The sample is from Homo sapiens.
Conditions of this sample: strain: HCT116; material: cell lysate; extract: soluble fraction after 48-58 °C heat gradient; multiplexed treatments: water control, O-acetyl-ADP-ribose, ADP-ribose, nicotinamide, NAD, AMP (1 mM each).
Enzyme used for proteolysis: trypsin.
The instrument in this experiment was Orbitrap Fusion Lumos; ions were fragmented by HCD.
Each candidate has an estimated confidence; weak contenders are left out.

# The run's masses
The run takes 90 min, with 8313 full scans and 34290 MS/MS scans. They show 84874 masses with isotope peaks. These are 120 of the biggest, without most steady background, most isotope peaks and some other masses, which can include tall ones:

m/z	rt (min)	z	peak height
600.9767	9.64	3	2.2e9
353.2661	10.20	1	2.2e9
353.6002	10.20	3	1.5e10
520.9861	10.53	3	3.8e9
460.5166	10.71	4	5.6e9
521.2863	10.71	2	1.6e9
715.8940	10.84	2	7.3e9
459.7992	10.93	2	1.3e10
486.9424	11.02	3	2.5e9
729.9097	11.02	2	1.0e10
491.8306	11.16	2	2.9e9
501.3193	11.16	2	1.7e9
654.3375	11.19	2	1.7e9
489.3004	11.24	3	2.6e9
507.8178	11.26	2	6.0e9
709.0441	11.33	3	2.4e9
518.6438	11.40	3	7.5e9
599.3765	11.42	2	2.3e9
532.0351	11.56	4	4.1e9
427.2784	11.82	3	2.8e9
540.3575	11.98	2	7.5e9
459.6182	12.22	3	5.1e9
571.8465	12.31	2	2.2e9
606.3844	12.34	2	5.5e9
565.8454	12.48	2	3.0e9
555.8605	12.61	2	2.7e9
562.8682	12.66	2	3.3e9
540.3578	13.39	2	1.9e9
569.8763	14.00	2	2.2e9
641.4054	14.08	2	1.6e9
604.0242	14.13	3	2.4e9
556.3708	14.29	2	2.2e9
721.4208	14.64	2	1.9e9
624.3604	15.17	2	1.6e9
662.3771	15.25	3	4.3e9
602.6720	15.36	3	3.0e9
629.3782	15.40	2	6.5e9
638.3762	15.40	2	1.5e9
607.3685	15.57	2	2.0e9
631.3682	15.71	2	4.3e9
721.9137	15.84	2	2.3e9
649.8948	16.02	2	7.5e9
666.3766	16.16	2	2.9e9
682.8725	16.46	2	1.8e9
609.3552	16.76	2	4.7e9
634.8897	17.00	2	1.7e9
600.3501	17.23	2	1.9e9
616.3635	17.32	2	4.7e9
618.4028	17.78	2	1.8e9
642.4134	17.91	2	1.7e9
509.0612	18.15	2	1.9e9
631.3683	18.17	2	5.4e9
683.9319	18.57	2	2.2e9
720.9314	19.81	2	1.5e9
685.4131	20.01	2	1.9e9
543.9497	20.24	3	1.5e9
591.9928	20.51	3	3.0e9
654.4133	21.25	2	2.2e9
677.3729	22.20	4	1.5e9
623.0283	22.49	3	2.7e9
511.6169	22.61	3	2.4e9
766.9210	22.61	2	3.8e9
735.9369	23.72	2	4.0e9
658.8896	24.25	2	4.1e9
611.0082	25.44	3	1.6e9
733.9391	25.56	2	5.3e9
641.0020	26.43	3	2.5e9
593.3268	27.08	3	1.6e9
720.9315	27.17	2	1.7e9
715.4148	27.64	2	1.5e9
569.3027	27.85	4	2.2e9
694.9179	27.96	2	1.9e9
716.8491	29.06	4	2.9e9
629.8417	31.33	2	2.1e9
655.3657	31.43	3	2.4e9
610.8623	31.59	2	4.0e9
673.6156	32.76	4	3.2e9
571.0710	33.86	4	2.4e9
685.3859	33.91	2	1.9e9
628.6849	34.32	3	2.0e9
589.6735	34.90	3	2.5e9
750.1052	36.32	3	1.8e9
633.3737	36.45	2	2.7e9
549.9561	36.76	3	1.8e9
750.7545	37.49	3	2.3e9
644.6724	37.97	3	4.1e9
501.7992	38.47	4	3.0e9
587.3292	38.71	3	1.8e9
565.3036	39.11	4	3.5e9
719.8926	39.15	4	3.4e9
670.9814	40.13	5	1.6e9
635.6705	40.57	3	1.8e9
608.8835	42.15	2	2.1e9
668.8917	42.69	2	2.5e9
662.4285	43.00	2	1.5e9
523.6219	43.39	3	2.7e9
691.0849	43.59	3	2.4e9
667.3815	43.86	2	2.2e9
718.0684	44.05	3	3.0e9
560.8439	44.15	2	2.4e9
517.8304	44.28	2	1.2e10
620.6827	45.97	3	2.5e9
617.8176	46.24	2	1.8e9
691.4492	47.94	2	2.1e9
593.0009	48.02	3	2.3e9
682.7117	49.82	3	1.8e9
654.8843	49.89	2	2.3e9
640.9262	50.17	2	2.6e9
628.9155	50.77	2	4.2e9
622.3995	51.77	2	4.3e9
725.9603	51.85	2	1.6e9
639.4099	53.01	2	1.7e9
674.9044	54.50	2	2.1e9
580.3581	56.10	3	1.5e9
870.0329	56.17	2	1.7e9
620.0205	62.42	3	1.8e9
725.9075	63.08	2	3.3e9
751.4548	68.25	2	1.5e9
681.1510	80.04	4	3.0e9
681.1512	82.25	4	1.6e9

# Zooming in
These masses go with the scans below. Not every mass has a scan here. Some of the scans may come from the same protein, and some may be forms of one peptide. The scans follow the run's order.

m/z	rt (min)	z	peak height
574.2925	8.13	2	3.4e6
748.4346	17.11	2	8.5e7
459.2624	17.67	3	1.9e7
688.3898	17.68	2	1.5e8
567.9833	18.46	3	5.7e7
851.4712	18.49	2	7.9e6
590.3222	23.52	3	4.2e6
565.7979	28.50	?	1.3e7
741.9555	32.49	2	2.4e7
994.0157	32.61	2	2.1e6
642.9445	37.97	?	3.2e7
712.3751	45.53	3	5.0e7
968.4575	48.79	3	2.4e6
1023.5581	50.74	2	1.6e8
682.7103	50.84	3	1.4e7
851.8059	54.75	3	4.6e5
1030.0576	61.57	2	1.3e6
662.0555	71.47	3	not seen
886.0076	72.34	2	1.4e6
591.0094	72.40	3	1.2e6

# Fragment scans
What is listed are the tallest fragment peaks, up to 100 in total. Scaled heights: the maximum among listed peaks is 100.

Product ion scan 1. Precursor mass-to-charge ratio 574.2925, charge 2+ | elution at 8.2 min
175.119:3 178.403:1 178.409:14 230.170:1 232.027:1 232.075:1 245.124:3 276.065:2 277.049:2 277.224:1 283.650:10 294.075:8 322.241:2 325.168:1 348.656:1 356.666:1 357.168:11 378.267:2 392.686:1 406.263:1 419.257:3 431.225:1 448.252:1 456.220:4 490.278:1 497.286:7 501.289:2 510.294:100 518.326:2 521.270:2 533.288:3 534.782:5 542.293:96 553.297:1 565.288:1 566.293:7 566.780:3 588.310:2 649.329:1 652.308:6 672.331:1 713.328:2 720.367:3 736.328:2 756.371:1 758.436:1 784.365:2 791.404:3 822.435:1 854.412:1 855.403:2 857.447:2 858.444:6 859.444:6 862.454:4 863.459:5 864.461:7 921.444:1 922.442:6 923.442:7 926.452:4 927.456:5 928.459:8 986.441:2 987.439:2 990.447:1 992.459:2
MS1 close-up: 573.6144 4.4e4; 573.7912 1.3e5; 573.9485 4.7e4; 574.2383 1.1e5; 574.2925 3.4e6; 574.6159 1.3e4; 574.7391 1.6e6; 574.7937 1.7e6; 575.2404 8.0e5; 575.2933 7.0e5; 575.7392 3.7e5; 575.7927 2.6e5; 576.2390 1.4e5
Matched peaks:
* 175.119 = y1 +R
* 448.252 = y4 +SVS
* 406.263 = b1 +(+304.21)-T
* 553.297 = b2 +M(+15.99)
* 245.124 = y2-NH3
* 431.225 = y4-NH3
* 822.435 = b5-CH4SO
* 378.267 = a1
* 672.331 = a3
* 542.293 = p-CH4SO++
* 565.288 = p-H2O++
Rank 1: (+304.21)-TM(+15.99)M(+15.99)SVSR
Chance of being right: 90%
Protein: Nuclear nucleic acid-binding protein C1D (C1D, Q13901)

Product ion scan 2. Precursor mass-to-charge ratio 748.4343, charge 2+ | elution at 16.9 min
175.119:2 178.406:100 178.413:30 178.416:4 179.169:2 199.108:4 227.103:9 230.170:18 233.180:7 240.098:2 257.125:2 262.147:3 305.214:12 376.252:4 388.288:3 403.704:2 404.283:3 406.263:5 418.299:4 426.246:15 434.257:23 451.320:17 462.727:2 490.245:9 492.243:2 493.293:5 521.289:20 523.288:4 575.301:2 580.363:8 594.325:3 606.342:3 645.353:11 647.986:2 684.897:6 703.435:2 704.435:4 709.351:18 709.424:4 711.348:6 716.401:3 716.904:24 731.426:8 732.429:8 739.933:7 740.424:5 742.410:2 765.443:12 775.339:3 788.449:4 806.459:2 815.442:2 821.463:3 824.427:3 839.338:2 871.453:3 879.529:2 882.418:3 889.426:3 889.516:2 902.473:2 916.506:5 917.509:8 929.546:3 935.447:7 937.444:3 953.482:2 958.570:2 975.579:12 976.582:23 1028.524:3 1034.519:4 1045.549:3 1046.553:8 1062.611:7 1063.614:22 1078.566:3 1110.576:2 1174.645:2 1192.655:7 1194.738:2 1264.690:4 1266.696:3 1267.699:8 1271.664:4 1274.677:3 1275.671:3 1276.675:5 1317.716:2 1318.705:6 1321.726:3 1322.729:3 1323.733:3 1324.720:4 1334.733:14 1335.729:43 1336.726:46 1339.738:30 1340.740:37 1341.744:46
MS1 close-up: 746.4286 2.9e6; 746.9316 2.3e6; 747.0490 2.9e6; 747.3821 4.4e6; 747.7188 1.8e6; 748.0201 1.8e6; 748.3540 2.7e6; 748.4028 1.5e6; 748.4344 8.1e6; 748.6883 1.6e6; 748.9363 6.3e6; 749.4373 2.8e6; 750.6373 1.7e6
Matched peaks:
* 451.320 = y1 +K(+304.21)
* 580.363 = y2 +E
* 765.443 = y4 +GQ
* 975.579 = y6 +PL
* 1062.611 = y7 +S
* 434.257 = b1 +(+304.21)-E
* 521.289 = b2 +S
* 731.426 = b4 +PL
* 788.449 = b5 +G
* 916.506 = b6 +Q
* 1045.549 = b7 +E
* 1028.524 = b7-NH3
* 406.263 = a1
* 493.293 = a2
* 703.435 = a4
* 305.214 = tag ion
Rank 1: (+304.21)-ESPLGQEK(+304.21)
Chance of being right: 99%
Protein: Cyclin-H (CCNH, P51946)

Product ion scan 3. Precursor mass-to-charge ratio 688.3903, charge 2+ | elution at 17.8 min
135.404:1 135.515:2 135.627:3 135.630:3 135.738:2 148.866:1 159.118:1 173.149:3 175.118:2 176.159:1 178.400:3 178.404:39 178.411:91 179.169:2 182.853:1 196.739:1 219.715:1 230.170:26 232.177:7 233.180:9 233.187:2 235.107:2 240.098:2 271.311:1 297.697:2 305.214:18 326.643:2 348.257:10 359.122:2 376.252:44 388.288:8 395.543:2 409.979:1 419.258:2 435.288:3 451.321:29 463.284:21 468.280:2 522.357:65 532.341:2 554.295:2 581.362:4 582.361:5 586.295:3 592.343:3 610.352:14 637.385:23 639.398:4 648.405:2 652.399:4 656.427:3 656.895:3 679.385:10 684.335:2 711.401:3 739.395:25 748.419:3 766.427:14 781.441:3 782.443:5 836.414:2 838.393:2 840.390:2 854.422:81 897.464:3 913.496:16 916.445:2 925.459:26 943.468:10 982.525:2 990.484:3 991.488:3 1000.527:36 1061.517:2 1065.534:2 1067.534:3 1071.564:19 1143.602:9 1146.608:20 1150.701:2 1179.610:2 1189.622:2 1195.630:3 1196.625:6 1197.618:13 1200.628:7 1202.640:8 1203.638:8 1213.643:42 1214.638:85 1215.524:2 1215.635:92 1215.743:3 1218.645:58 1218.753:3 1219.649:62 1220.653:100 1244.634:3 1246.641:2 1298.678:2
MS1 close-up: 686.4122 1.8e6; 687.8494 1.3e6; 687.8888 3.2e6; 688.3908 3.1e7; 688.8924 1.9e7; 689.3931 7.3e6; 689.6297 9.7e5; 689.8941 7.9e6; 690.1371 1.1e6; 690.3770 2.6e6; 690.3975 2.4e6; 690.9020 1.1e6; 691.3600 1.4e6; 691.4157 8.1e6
Matched peaks:
* 451.321 = y1 +K(+304.21)
* 522.357 = y2 +A
* 637.385 = y3 +D
* 766.427 = y4 +E
* 913.496 = y5 +F
* 1000.527 = y6 +S
* 376.252 = b1 +(+304.21)-A
* 463.284 = b2 +S
* 610.352 = b3 +F
* 739.395 = b4 +E
* 854.422 = b5 +D
* 925.459 = b6 +A
* 748.419 = y4-H2O
* 982.525 = y6-H2O
* 592.343 = b3-H2O
* 836.414 = b5-H2O
* 348.257 = a1
* 435.288 = a2
* 582.361 = a3
* 711.401 = a4
* 897.464 = a6
* 679.385 = p-H2O++
* 305.214 = tag ion
Rank 1: (+304.21)-ASFEDAK(+304.21)
Chance of being right: 99%
Protein: Nucleolin (NCL, P19338)

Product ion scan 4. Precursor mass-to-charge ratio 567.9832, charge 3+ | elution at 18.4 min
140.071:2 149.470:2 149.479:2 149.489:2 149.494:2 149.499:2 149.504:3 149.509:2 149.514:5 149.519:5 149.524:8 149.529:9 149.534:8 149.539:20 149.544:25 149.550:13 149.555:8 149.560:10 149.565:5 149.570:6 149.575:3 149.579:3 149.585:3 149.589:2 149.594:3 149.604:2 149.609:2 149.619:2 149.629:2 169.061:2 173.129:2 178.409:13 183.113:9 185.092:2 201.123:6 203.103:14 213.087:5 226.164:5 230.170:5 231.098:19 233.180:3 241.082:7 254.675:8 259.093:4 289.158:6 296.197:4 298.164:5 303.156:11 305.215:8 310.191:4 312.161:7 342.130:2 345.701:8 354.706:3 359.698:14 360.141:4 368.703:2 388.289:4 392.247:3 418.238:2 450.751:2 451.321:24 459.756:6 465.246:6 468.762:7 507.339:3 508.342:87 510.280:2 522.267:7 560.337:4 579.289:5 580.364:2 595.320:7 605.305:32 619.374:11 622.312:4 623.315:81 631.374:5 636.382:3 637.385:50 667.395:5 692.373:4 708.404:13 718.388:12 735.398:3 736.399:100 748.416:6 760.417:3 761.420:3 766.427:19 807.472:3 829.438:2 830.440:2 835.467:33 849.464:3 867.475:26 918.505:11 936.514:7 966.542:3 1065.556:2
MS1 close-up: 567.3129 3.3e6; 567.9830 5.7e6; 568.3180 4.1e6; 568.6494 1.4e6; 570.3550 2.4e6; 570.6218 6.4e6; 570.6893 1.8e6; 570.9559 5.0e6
Matched peaks:
* 451.321 = y1 +K(+304.21)
* 226.164 = y1++
* 508.342 = y2 +G
* 254.675 = y2++
* 637.385 = y3 +E
* 766.427 = y4 +E
* 867.475 = y5 +T
* 966.542 = y6 +V
* 465.246 = b1 +(+304.21)-C(+57.02)
* 522.267 = b2 +G
* 623.315 = b3 +T
* 736.399 = b4 +I
* 835.467 = b5 +V
* 936.514 = b6 +T
* 1065.556 = b7 +E
* 619.374 = y3-H2O
* 310.191 = y3-H2O++
* 748.416 = y4-H2O
* 849.464 = y5-H2O
* 605.305 = b3-H2O
* 718.388 = b4-H2O
* 918.505 = b6-H2O
* 595.320 = a3
* 708.404 = a4
* 807.472 = a5
* 173.129 = int. VT-CO
* 183.113 = int. VT-H2O
* 201.123 = int. VT
* 203.103 = int. TE-CO
* 213.087 = int. TE-H2O
* 231.098 = int. TE
* 241.082 = int. EE-H2O
* 259.093 = int. EE
* 342.130 = int. TEE-H2O
* 360.141 = int. TEE
* 305.215 = tag ion
Rank 1: (+304.21)-C(+57.02)GTIVTEEGK(+304.21)
Chance of being right: 99%
Protein: Eukaryotic peptide chain release factor subunit 1 (ETF1, P62495)

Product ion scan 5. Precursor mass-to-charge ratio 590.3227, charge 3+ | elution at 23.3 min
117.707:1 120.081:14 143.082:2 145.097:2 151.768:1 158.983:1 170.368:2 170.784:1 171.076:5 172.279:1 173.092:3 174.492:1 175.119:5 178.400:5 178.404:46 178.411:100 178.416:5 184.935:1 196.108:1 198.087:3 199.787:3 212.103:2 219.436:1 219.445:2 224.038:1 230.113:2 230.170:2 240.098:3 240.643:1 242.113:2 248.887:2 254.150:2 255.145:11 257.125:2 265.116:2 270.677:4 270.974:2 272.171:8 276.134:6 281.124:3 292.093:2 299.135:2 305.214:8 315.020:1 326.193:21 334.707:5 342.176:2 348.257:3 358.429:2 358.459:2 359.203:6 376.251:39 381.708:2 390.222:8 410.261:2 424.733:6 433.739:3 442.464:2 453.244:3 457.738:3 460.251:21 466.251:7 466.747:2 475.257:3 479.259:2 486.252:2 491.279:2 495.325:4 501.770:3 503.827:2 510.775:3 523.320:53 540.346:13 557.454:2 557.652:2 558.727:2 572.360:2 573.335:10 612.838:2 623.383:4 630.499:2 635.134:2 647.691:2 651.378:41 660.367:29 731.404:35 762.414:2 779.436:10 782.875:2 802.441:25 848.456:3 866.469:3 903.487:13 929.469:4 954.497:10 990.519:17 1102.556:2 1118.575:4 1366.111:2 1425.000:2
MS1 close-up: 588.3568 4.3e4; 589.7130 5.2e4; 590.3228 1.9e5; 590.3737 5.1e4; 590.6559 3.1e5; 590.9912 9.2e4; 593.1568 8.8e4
Matched peaks:
* 175.119 = y1 +R
* 272.171 = y2 +P
* 359.203 = y3 +S
* 460.251 = y4 +T
* 573.335 = y5 +L
* 660.367 = y6 +S
* 731.404 = y7 +A
* 802.441 = y8 +A
* 903.487 = y9 +T
* 990.519 = y10 +S
* 1118.575 = y11 +Q
* 376.251 = b1 +(+304.21)-A
* 523.320 = b2 +F
* 651.378 = b3 +Q
* 779.436 = b4 +Q
* 866.469 = b5 +S
* 255.145 = y2-NH3
* 342.176 = y3-NH3
* 762.414 = b4-NH3
* 848.456 = b5-H2O
* 348.257 = a1
* 495.325 = a2
* 623.383 = a3
* 143.082 = int. AA
* 145.097 = int. TA-CO
* 173.092 = int. TA
* 212.103 = int. AAS-H2O
* 230.113 = int. AAS
* 257.125 = int. QQ
* 276.134 = int. FQ
* 120.081 = F immonium
* 305.214 = tag ion
Rank 1: (+304.21)-AFQQSTAASLTSPR
Chance of being right: 99%
Protein: Tectonic-3 (TCTN3, Q6NUS6)

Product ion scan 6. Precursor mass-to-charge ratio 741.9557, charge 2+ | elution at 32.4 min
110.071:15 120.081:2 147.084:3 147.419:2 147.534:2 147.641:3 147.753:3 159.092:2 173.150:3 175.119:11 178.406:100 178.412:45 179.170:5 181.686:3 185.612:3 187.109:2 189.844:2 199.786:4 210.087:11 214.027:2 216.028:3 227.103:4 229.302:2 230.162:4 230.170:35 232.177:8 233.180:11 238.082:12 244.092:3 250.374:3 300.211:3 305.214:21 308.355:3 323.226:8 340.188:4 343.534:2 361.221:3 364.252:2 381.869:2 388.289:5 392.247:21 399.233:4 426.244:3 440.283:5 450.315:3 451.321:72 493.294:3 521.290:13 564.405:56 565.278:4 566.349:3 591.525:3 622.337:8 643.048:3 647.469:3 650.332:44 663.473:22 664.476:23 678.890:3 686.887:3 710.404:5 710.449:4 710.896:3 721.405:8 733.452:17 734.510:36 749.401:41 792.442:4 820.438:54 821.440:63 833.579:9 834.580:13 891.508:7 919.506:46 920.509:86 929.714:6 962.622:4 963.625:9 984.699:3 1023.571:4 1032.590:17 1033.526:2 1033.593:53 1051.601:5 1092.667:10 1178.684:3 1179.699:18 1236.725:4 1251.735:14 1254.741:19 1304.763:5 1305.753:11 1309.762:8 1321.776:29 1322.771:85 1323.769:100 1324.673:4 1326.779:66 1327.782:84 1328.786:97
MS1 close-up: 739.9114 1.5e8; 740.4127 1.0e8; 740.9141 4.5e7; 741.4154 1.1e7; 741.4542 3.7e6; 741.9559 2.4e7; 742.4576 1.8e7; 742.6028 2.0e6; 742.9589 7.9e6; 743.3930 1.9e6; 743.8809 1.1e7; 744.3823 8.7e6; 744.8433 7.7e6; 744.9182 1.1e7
Matched peaks:
* 451.321 = y1 +K(+304.21)
* 564.405 = y2 +L
* 663.473 = y3 +V
* 734.510 = y4 +A
* 833.579 = y5 +V
* 962.622 = y6 +E
* 392.247 = b1 +(+304.21)-S
* 521.290 = b2 +E
* 650.332 = b3 +E
* 749.401 = b4 +V
* 820.438 = b5 +A
* 919.506 = b6 +V
* 1032.590 = b7 +L
* 364.252 = a1
* 493.294 = a2
* 622.337 = a3
* 721.405 = a4
* 792.442 = a5
* 891.508 = a6
* 305.214 = tag ion
Rank 1: (+304.21)-SEEVAVLK(+304.21)
Chance of being right: 99%
Protein: Cyclin-H (CCNH, P51946)

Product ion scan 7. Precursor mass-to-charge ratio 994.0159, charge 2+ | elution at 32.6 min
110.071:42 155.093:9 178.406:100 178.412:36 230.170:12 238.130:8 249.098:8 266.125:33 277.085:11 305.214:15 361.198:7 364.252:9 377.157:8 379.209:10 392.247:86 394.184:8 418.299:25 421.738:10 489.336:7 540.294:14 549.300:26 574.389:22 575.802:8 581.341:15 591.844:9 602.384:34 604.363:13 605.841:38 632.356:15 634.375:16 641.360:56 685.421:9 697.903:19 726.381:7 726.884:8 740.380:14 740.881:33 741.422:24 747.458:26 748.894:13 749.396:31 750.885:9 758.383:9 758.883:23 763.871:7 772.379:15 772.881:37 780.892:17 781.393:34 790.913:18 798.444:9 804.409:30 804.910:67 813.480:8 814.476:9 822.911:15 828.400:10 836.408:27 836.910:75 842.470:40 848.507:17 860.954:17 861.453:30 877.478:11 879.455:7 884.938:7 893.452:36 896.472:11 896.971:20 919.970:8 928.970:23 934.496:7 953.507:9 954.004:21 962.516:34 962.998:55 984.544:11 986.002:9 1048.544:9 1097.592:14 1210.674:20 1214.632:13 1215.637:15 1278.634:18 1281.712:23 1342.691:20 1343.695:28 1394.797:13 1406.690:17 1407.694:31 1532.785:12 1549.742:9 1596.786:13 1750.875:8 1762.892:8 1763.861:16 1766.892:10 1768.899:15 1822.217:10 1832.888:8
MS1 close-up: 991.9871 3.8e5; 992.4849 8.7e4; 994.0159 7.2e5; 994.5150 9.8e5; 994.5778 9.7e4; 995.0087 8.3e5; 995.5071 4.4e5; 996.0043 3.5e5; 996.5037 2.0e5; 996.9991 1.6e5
Matched peaks:
* 581.341 = y5
* 392.247 = b1 +(+304.21)-S
* 602.384 = b3 +PI
* 877.478 = b5 +M(+15.99)Q
* 934.496 = b6 +G
* 1048.544 = b7 +N
* 1278.634 = b9 +TE
* 1406.690 = b10 +Q
* 772.379 = b11++ +H
* 836.408 = b12++ +Q
* 685.421 = b4-CH4SO
* 813.480 = b5-CH4SO
* 984.544 = b7-CH4SO
* 1214.632 = b9-CH4SO
* 1342.691 = b10-CH4SO
* 763.871 = b11-NH3++
* 1766.892 = b13-H2O
* 364.252 = a1
* 574.389 = a3
* 110.071 = H immonium
* 305.214 = tag ion
* 1215.637 = b9-CH4SO M+1
* 1343.695 = b10-CH4SO M+1
Rank 1: (+304.21)-SPIM(+15.99)QGNTEQHQLAL
Chance of being right: 99%
Protein: Cyclin-dependent kinase 9 (CDK9, P50750)

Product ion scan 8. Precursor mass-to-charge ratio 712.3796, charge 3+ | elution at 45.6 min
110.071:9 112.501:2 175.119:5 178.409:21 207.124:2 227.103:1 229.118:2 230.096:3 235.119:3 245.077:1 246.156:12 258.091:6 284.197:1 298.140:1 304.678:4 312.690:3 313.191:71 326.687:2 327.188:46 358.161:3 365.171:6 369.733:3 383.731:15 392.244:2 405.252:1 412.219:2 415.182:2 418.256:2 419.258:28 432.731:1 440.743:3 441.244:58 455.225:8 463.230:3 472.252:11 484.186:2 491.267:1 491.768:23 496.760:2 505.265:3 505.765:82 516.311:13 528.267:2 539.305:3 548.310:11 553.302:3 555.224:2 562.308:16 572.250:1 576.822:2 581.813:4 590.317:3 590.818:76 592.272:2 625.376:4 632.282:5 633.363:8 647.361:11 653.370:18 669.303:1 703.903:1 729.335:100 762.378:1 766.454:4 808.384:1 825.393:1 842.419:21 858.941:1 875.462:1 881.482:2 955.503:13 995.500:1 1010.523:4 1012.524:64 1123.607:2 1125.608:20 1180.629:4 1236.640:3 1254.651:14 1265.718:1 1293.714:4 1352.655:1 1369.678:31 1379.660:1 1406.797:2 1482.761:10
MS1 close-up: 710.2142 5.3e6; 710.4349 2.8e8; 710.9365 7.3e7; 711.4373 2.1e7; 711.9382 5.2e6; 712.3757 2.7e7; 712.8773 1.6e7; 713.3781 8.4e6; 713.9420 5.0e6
Matched peaks:
* 175.119 = y1 +R
* 246.156 = y2 +A
* 472.252 = y4 +PE
* 632.282 = y5 +C(+57.02)
* 729.335 = y6 +P
* 365.171 = y6++
* 842.419 = y7 +I
* 955.503 = y8 +L
* 1012.524 = y9 +G
* 1125.608 = y10 +I
* 1254.651 = y11 +E
* 1369.678 = y12 +D
* 1482.761 = y13 +I
* 858.941 = y15++ +PH
* 419.258 = b1 +(+304.21)-N
* 516.311 = b2 +P
* 653.370 = b3 +H
* 327.188 = b3++
* 766.454 = b4 +I
* 383.731 = b4++
* 881.482 = b5 +D
* 441.244 = b5++
* 1010.523 = b6 +E
* 505.765 = b6++
* 1123.607 = b7 +I
* 562.308 = b7++
* 1180.629 = b8 +G
* 590.818 = b8++
* 1293.714 = b9 +L
* 647.361 = b9++
* 1406.797 = b10 +I
* 703.903 = b10++
* 455.225 = y4-NH3
* 825.393 = y7-NH3
* 995.500 = y9-NH3
* 1236.640 = y11-H2O
* 1352.655 = y12-NH3
* 432.731 = b5-NH3++
* 496.760 = b6-H2O++
* 553.302 = b7-H2O++
* 581.813 = b8-H2O++
* 625.376 = a3
* 1265.718 = a9
* 207.124 = int. PH-CO
* 227.103 = int. PE
* 229.118 = int. ID
* 230.096 = int. PC(+57.02)-CO
* 235.119 = int. PH
* 245.077 = int. DE
* 258.091 = int. PC(+57.02)
* 284.197 = int. IGL
* 298.140 = int. PEA
* 358.161 = int. IDE
* 415.182 = int. DEIG
* 463.230 = int. PHID
* 484.186 = int. PC(+57.02)PE
* 555.224 = int. PC(+57.02)PEA
* 592.272 = int. PHIDE
* 110.071 = H immonium
Rank 1: (+304.21)-NPHIDEIGLIPC(+57.02)PEAR
Chance of being right: 99%
Protein: Protein prenyltransferase alpha subunit repeat-containing protein 1 (PTAR1, Q7Z6K3)

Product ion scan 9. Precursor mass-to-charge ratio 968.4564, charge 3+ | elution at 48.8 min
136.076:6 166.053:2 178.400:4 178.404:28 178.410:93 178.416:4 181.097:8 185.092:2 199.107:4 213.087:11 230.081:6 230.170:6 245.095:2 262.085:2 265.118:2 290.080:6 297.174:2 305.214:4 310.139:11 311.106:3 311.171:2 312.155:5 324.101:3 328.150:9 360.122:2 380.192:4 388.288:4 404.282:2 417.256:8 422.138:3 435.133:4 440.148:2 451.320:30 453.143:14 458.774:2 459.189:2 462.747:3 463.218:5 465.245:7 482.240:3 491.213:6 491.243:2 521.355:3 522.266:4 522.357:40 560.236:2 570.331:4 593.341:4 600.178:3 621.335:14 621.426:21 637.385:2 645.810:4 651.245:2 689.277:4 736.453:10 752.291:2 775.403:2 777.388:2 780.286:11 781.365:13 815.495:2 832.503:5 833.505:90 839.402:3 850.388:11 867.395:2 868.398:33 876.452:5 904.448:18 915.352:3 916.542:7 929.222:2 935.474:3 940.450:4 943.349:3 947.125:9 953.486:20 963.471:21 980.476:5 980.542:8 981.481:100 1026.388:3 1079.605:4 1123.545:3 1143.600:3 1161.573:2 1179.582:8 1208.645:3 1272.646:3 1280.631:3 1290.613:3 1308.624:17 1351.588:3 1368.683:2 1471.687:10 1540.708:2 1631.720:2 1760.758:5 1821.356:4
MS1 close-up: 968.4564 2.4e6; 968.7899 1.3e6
Matched peaks:
* 451.320 = y1 +K(+304.21)
* 522.357 = y2 +A
* 621.426 = y3 +V
* 736.453 = y4 +D
* 833.505 = y5 +P
* 417.256 = y5++
* 980.542 = y6 +M(+15.99)
* 1143.600 = y7 +Y
* 1272.646 = y8 +E
* 465.245 = b1 +(+304.21)-C(+57.02)
* 522.266 = b2 +G
* 621.335 = b3 +V
* 781.365 = b4 +C(+57.02)
* 868.398 = b5 +S
* 981.481 = b6 +L
* 1179.582 = b8 +PT
* 1308.624 = b9 +E
* 1471.687 = b10 +Y
* 1631.720 = b11 +C(+57.02)
* 1760.758 = b12 +E
* 815.495 = y5-H2O
* 916.542 = y6-CH4SO
* 1079.605 = y7-CH4SO
* 1208.645 = y8-CH4SO
* 1368.683 = y9-CH4SO
* 850.388 = b5-H2O
* 963.471 = b6-H2O
* 1161.573 = b8-H2O
* 1290.613 = b9-H2O
* 593.341 = a3
* 953.486 = a6
* 1280.631 = a9
* 947.125 = p-CH4SO+++
* 181.097 = int. PT-H2O
* 185.092 = int. PD-CO
* 199.107 = int. PT
* 213.087 = int. PD
* 245.095 = int. M(+15.99)P
* 262.085 = int. C(+57.02)E-CO
* 290.080 = int. C(+57.02)E
* 310.139 = int. PTE-H2O
* 311.106 = int. YM(+15.99)
* 312.155 = int. PDV
* 324.101 = int. YC(+57.02)
* 328.150 = int. PTE
* 360.122 = int. M(+15.99)PD
* 422.138 = int. EYM(+15.99)-H2O
* 435.133 = int. EYC(+57.02)-H2O
* 440.148 = int. EYM(+15.99)
* 453.143 = int. EYC(+57.02)
* 459.189 = int. M(+15.99)PDV
* 491.213 = int. PTEY
* 600.178 = int. C(+57.02)EYM(+15.99)
* 651.245 = int. PTEYC(+57.02)
* 780.286 = int. PTEYC(+57.02)E
* 136.076 = Y immonium
* 305.214 = tag ion
Rank 1: (+304.21)-C(+57.02)GVC(+57.02)SLPTEYC(+57.02)EYM(+15.99)PDVAK(+304.21)
Chance of being right: 99%
Protein: Density-regulated protein (DENR, O43583)

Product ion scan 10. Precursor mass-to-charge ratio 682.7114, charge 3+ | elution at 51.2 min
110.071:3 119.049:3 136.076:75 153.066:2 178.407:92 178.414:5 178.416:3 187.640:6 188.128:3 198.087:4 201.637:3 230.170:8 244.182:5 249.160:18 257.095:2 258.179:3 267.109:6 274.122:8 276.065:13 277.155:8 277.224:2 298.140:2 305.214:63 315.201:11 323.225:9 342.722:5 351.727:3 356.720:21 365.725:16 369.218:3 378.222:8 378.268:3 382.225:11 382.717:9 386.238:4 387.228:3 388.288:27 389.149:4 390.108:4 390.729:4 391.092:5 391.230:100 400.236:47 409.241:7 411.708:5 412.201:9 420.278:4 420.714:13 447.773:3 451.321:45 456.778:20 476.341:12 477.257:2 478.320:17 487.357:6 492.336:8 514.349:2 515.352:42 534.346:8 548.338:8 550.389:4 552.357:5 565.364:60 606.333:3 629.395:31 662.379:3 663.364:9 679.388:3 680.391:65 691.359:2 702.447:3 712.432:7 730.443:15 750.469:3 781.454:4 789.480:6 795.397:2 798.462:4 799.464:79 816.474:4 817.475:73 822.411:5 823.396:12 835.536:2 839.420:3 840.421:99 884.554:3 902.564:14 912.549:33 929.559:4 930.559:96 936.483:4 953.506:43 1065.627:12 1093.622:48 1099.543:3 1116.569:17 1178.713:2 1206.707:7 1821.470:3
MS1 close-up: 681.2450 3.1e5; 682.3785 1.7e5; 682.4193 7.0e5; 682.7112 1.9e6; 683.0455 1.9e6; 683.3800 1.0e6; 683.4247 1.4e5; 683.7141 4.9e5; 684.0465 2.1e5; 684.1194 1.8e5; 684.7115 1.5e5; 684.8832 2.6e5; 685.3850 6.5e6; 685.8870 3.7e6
Matched peaks:
* 451.321 = y1 +K(+304.21)
* 565.364 = y2 +N
* 680.391 = y3 +D
* 840.421 = y4 +C(+57.02)
* 420.714 = y4++
* 953.506 = y5 +L
* 477.257 = y5++
* 1116.569 = y6 +Y
* 515.352 = b2 +(+304.21)-PI
* 629.395 = b3 +N
* 730.443 = b4 +T
* 817.475 = b5 +S
* 930.559 = b6 +L
* 1093.622 = b7 +Y
* 1206.707 = b8 +L
* 548.338 = y2-NH3
* 662.379 = y3-H2O
* 663.364 = y3-NH3
* 822.411 = y4-H2O
* 823.396 = y4-NH3
* 411.708 = y4-H2O++
* 412.201 = y4-NH3++
* 936.483 = y5-NH3
* 1099.543 = y6-NH3
* 712.432 = b4-H2O
* 799.464 = b5-H2O
* 912.549 = b6-H2O
* 487.357 = a2
* 702.447 = a4
* 789.480 = a5
* 902.564 = a6
* 1065.627 = a7
* 1178.713 = a8
* 249.160 = int. LY-CO
* 274.122 = int. LC(+57.02)
* 276.065 = int. C(+57.02)D
* 277.155 = int. LY
* 389.149 = int. LC(+57.02)D
* 390.108 = int. C(+57.02)DN
* 136.076 = Y immonium
* 305.214 = tag ion
Rank 1: (+304.21)-PINTSLYLC(+57.02)DNK(+304.21)
Chance of being right: 99%
Protein: Eukaryotic peptide chain release factor subunit 1 (ETF1, P62495)

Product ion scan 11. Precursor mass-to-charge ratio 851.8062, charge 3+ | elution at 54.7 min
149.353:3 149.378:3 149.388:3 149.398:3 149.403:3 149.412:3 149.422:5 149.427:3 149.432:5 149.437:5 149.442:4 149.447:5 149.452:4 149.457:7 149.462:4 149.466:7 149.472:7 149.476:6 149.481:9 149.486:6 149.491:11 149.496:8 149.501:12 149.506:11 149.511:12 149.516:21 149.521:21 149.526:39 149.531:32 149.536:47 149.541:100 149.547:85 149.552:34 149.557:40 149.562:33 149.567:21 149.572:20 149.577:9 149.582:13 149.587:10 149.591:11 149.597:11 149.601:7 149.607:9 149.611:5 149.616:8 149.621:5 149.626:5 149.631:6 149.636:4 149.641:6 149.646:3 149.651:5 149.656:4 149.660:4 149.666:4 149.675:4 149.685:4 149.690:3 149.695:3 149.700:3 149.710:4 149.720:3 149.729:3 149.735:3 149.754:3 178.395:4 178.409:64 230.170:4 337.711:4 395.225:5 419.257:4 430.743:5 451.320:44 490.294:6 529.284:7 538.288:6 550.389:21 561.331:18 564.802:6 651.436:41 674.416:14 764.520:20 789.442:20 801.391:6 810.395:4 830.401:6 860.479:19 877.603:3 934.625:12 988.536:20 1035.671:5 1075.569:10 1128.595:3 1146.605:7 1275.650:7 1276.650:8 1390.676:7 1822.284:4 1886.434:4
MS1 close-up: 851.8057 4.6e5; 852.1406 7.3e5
Matched peaks:
* 451.320 = y1 +K(+304.21)
* 550.389 = y2 +V
* 651.436 = y3 +T
* 764.520 = y4 +L
* 877.603 = y5 +L
* 934.625 = y6 +G
* 1035.671 = y7 +T
* 419.257 = b1 +(+304.21)-N
* 490.294 = b2 +A
* 561.331 = b3 +A
* 674.416 = b4 +L
* 789.442 = b5 +D
* 860.479 = b6 +A
* 988.536 = b7 +Q
* 1075.569 = b8 +S
* 1146.605 = b9 +A
* 1275.650 = b10 +E
* 1390.676 = b11 +D
* 1128.595 = b9-H2O
* 1276.650 = b10 M+1
Rank 1: (+304.21)-NAALDAQSAEDQTGLLTVK(+304.21)
Chance of being right: 99%
Protein: Zinc finger protein with KRAB and SCAN domains 4 (ZKSCAN4, Q969J2)

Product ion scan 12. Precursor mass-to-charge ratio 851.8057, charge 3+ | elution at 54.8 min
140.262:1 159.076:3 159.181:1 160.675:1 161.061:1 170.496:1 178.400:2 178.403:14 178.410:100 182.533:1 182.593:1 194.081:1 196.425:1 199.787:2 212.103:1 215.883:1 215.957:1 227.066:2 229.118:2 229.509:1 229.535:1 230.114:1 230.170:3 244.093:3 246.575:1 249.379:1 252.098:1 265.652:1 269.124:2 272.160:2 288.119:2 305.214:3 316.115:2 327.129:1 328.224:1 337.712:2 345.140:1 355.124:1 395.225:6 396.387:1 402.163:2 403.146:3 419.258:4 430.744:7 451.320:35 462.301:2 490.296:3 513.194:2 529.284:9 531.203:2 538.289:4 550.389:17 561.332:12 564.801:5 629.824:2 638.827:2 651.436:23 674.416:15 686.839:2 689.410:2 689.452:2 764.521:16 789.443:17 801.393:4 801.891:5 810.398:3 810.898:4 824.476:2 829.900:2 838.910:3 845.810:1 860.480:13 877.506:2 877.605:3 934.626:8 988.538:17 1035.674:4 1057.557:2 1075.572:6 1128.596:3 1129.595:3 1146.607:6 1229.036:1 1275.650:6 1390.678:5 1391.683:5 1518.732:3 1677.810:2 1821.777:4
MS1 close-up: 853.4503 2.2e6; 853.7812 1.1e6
Same precursor as scan 11 and at about the same time. Recurring here: that scan's b11, y1, y2, y3, y4, y5, y6 and y7.
Matched peaks:
* 451.320 = y1 +K(+304.21)
* 550.389 = y2 +V
* 651.436 = y3 +T
* 764.521 = y4 +L
* 877.605 = y5 +L
* 934.626 = y6 +G
* 1035.674 = y7 +T
* 419.258 = b1 +(+304.21)-N
* 490.296 = b2 +A
* 561.332 = b3 +A
* 674.416 = b4 +L
* 789.443 = b5 +D
* 860.480 = b6 +A
* 988.538 = b7 +Q
* 1075.572 = b8 +S
* 1146.607 = b9 +A
* 1275.650 = b10 +E
* 1390.678 = b11 +D
* 1518.732 = b12 +Q
* 1057.557 = b8-H2O
* 1128.596 = b9-H2O
* 462.301 = a2
* 845.810 = p-H2O+++
* 159.076 = int. SA
* 212.103 = int. QT-H2O
* 229.118 = int. LD
* 230.114 = int. QT
* 244.093 = int. DQ
* 272.160 = int. TGL
* 288.119 = int. SAE
* 316.115 = int. AED
* 327.129 = int. DQT-H2O
* 328.224 = int. LLT
* 345.140 = int. DQT
* 402.163 = int. DAQS
* 403.146 = int. SAED
* 305.214 = tag ion
* 1129.595 = b9-H2O M+1
* 1391.683 = b11 M+1
Rank 1: (+304.21)-NAALDAQSAEDQTGLLTVK(+304.21)
Chance of being right: 99%
Protein: Zinc finger protein with KRAB and SCAN domains 4 (ZKSCAN4, Q969J2)

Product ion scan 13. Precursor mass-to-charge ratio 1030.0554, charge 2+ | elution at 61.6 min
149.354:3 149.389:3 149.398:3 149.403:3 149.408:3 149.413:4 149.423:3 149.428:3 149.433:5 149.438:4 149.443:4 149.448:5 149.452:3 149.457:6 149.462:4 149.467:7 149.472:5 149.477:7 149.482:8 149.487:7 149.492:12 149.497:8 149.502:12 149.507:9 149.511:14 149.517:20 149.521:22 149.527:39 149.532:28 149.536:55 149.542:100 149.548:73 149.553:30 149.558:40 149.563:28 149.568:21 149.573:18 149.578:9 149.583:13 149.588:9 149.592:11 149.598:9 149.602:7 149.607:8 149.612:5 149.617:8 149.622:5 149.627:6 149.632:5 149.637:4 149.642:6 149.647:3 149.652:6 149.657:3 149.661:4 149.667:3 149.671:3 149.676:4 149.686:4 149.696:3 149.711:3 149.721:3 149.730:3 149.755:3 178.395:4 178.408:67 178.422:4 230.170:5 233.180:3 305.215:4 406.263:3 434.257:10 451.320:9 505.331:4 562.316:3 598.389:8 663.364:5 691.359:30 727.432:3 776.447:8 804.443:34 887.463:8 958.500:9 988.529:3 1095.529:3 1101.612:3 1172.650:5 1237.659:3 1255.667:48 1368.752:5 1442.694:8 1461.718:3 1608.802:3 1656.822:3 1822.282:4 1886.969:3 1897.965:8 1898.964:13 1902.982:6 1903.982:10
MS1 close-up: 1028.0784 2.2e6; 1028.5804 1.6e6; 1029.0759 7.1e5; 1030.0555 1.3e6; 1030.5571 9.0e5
Matched peaks:
* 451.320 = y1 +K(+304.21)
* 598.389 = y2 +F
* 727.432 = y3 +E
* 887.463 = y4 +C(+57.02)
* 958.500 = y5 +A
* 1255.667 = y8 +PSL
* 1368.752 = y9 +I
* 434.257 = b1 +(+304.21)-E
* 562.316 = b2 +Q
* 691.359 = b3 +E
* 804.443 = b4 +I
* 988.529 = b6 +PS
* 1101.612 = b7 +L
* 1172.650 = b8 +A
* 1461.718 = b10 +C(+57.02)E
* 1608.802 = b11 +F
* 1237.659 = y8-H2O
* 406.263 = a1
* 663.364 = a3
* 776.447 = a4
* 305.215 = tag ion
Rank 1: (+304.21)-EQEIPSLAC(+57.02)EFK(+304.21)
Chance of being right: 99%
Protein: Ectopic P granules protein 5 homolog (EPG5, Q9HCE0)

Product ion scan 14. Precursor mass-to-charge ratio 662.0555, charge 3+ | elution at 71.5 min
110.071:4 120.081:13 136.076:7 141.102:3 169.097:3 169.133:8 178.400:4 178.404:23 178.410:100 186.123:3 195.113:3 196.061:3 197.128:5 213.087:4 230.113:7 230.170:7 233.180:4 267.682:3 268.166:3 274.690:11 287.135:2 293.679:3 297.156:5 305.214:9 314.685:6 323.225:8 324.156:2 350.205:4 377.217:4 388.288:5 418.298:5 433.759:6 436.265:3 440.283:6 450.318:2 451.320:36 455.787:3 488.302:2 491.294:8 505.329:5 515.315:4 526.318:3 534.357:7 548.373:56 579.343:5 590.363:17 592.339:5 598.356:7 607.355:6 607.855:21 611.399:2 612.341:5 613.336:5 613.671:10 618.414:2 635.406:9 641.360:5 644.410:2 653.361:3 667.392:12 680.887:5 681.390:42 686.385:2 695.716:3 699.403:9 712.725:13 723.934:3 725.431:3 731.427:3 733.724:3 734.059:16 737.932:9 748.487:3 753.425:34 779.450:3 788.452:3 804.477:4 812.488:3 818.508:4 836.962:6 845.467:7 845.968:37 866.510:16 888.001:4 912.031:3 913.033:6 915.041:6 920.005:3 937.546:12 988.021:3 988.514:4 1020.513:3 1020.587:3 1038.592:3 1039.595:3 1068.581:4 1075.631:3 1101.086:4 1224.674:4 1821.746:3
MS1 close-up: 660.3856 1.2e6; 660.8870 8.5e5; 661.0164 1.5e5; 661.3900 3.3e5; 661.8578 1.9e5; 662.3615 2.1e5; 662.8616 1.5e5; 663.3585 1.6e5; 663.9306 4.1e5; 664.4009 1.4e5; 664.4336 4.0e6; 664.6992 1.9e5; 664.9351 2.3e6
Matched peaks:
* 451.320 = y1 +K(+304.21)
* 548.373 = y2 +P
* 274.690 = y2++
* 818.508 = y5 +GVN
* 491.294 = b1 +(+304.21)-W
* 590.363 = b2 +V
* 753.425 = b3 +Y
* 866.510 = b4 +L
* 937.546 = b5 +A
* 1038.592 = b6 +T
* 644.410 = y3-H2O
* 607.855 = y9-NH3++
* 1020.587 = b6-H2O
* 725.431 = a3
* 287.135 = int. TQG
* 136.076 = Y immonium
* 305.214 = tag ion
* 1039.595 = b6 M+1
Rank 1: (+304.21)-WVYLATQGVNPK(+304.21)
Chance of being right: 99%
Protein: Nuclear nucleic acid-binding protein C1D (C1D, Q13901)

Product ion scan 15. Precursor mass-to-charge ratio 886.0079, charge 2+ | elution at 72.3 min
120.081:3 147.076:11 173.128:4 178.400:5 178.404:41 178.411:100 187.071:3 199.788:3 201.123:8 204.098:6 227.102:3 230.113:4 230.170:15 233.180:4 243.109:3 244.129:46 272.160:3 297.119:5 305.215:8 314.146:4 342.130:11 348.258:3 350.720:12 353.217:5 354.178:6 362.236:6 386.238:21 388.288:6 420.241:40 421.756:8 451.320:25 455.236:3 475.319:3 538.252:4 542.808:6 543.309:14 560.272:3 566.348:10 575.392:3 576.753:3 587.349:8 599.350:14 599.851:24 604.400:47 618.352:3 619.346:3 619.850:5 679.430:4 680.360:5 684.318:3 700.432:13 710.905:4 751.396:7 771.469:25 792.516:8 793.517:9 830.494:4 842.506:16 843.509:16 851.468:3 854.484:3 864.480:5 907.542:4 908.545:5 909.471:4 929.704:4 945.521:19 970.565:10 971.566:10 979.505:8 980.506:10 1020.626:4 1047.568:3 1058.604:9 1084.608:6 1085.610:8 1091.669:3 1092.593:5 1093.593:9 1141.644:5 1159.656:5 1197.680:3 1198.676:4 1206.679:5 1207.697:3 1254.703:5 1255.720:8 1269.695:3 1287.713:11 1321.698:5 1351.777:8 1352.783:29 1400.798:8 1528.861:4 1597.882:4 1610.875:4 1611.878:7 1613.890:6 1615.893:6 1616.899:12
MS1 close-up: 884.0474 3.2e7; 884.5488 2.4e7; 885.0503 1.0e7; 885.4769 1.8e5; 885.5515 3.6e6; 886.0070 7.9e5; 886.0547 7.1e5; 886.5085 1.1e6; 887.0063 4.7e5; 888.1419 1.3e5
Matched peaks:
* 451.320 = y1 +K(+304.21)
* 566.348 = y2 +D
* 679.430 = y3 +I
* 792.516 = y4 +L
* 907.542 = y5 +D
* 1020.626 = y6 +L
* 1091.669 = y7 +A
* 1351.777 = y9 +PY
* 420.241 = b1 +(+304.21)-D
* 680.360 = b3 +PY
* 751.396 = b4 +A
* 864.480 = b5 +L
* 979.505 = b6 +D
* 1092.593 = b7 +L
* 305.215 = tag ion
Rank 1: (+304.21)-DPYALDLIDK(+304.21)
Chance of being right: 90%
Protein: Cyclin-dependent kinase 9 (CDK9, P50750)

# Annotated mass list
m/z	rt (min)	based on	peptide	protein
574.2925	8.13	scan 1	(+304.21)-TM(+15.99)M(+15.99)SVSR	C1D
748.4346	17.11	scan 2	(+304.21)-ESPLGQEK(+304.21)	CCNH
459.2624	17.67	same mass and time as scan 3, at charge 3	(+304.21)-ASFEDAK(+304.21)	NCL
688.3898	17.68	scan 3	(+304.21)-ASFEDAK(+304.21)	NCL
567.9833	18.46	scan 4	(+304.21)-C(+57.02)GTIVTEEGK(+304.21)	ETF1
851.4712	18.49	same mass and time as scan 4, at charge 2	(+304.21)-C(+57.02)GTIVTEEGK(+304.21)	ETF1
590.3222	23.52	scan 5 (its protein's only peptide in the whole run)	(+304.21)-AFQQSTAASLTSPR	TCTN3 (rests on one peptide)
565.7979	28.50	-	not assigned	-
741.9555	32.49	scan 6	(+304.21)-SEEVAVLK(+304.21)	CCNH
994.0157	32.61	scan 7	(+304.21)-SPIM(+15.99)QGNTEQHQLAL	CDK9
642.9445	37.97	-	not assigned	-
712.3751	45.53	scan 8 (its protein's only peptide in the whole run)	(+304.21)-NPHIDEIGLIPC(+57.02)PEAR	PTAR1 (rests on one peptide)
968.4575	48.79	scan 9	(+304.21)-C(+57.02)GVC(+57.02)SLPTEYC(+57.02)EYM(+15.99)PDVAK(+304.21)	DENR
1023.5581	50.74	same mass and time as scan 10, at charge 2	(+304.21)-PINTSLYLC(+57.02)DNK(+304.21)	ETF1
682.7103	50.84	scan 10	(+304.21)-PINTSLYLC(+57.02)DNK(+304.21)	ETF1
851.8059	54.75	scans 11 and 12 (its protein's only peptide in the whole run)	(+304.21)-NAALDAQSAEDQTGLLTVK(+304.21)	ZKSCAN4 (rests on one peptide)
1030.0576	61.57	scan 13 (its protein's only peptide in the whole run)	(+304.21)-EQEIPSLAC(+57.02)EFK(+304.21)	EPG5 (rests on one peptide)
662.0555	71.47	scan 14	(+304.21)-WVYLATQGVNPK(+304.21)	C1D
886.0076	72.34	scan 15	(+304.21)-DPYALDLIDK(+304.21)	CDK9
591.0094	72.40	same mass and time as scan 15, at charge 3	(+304.21)-DPYALDLIDK(+304.21)	CDK9

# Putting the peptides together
- Scans 1 and 14: 2 peptides of Nuclear nucleic acid-binding protein C1D (C1D, Q13901). These scans cover residues 34-40 and 68-79 of its 141 residues.
- Scans 2 and 6: 2 peptides of Cyclin-H (CCNH, P51946). These scans cover residues 131-138 and 267-274 of its 323 residues.
- Scans 4 and 10: 2 peptides of Eukaryotic peptide chain release factor subunit 1 (ETF1, P62495). These scans cover residues 97-106 and 119-130 of its 437 residues.
- Scans 7 and 15: 2 peptides of Cyclin-dependent kinase 9 (CDK9, P50750). These scans cover residues 226-240 and 285-294 of its 372 residues.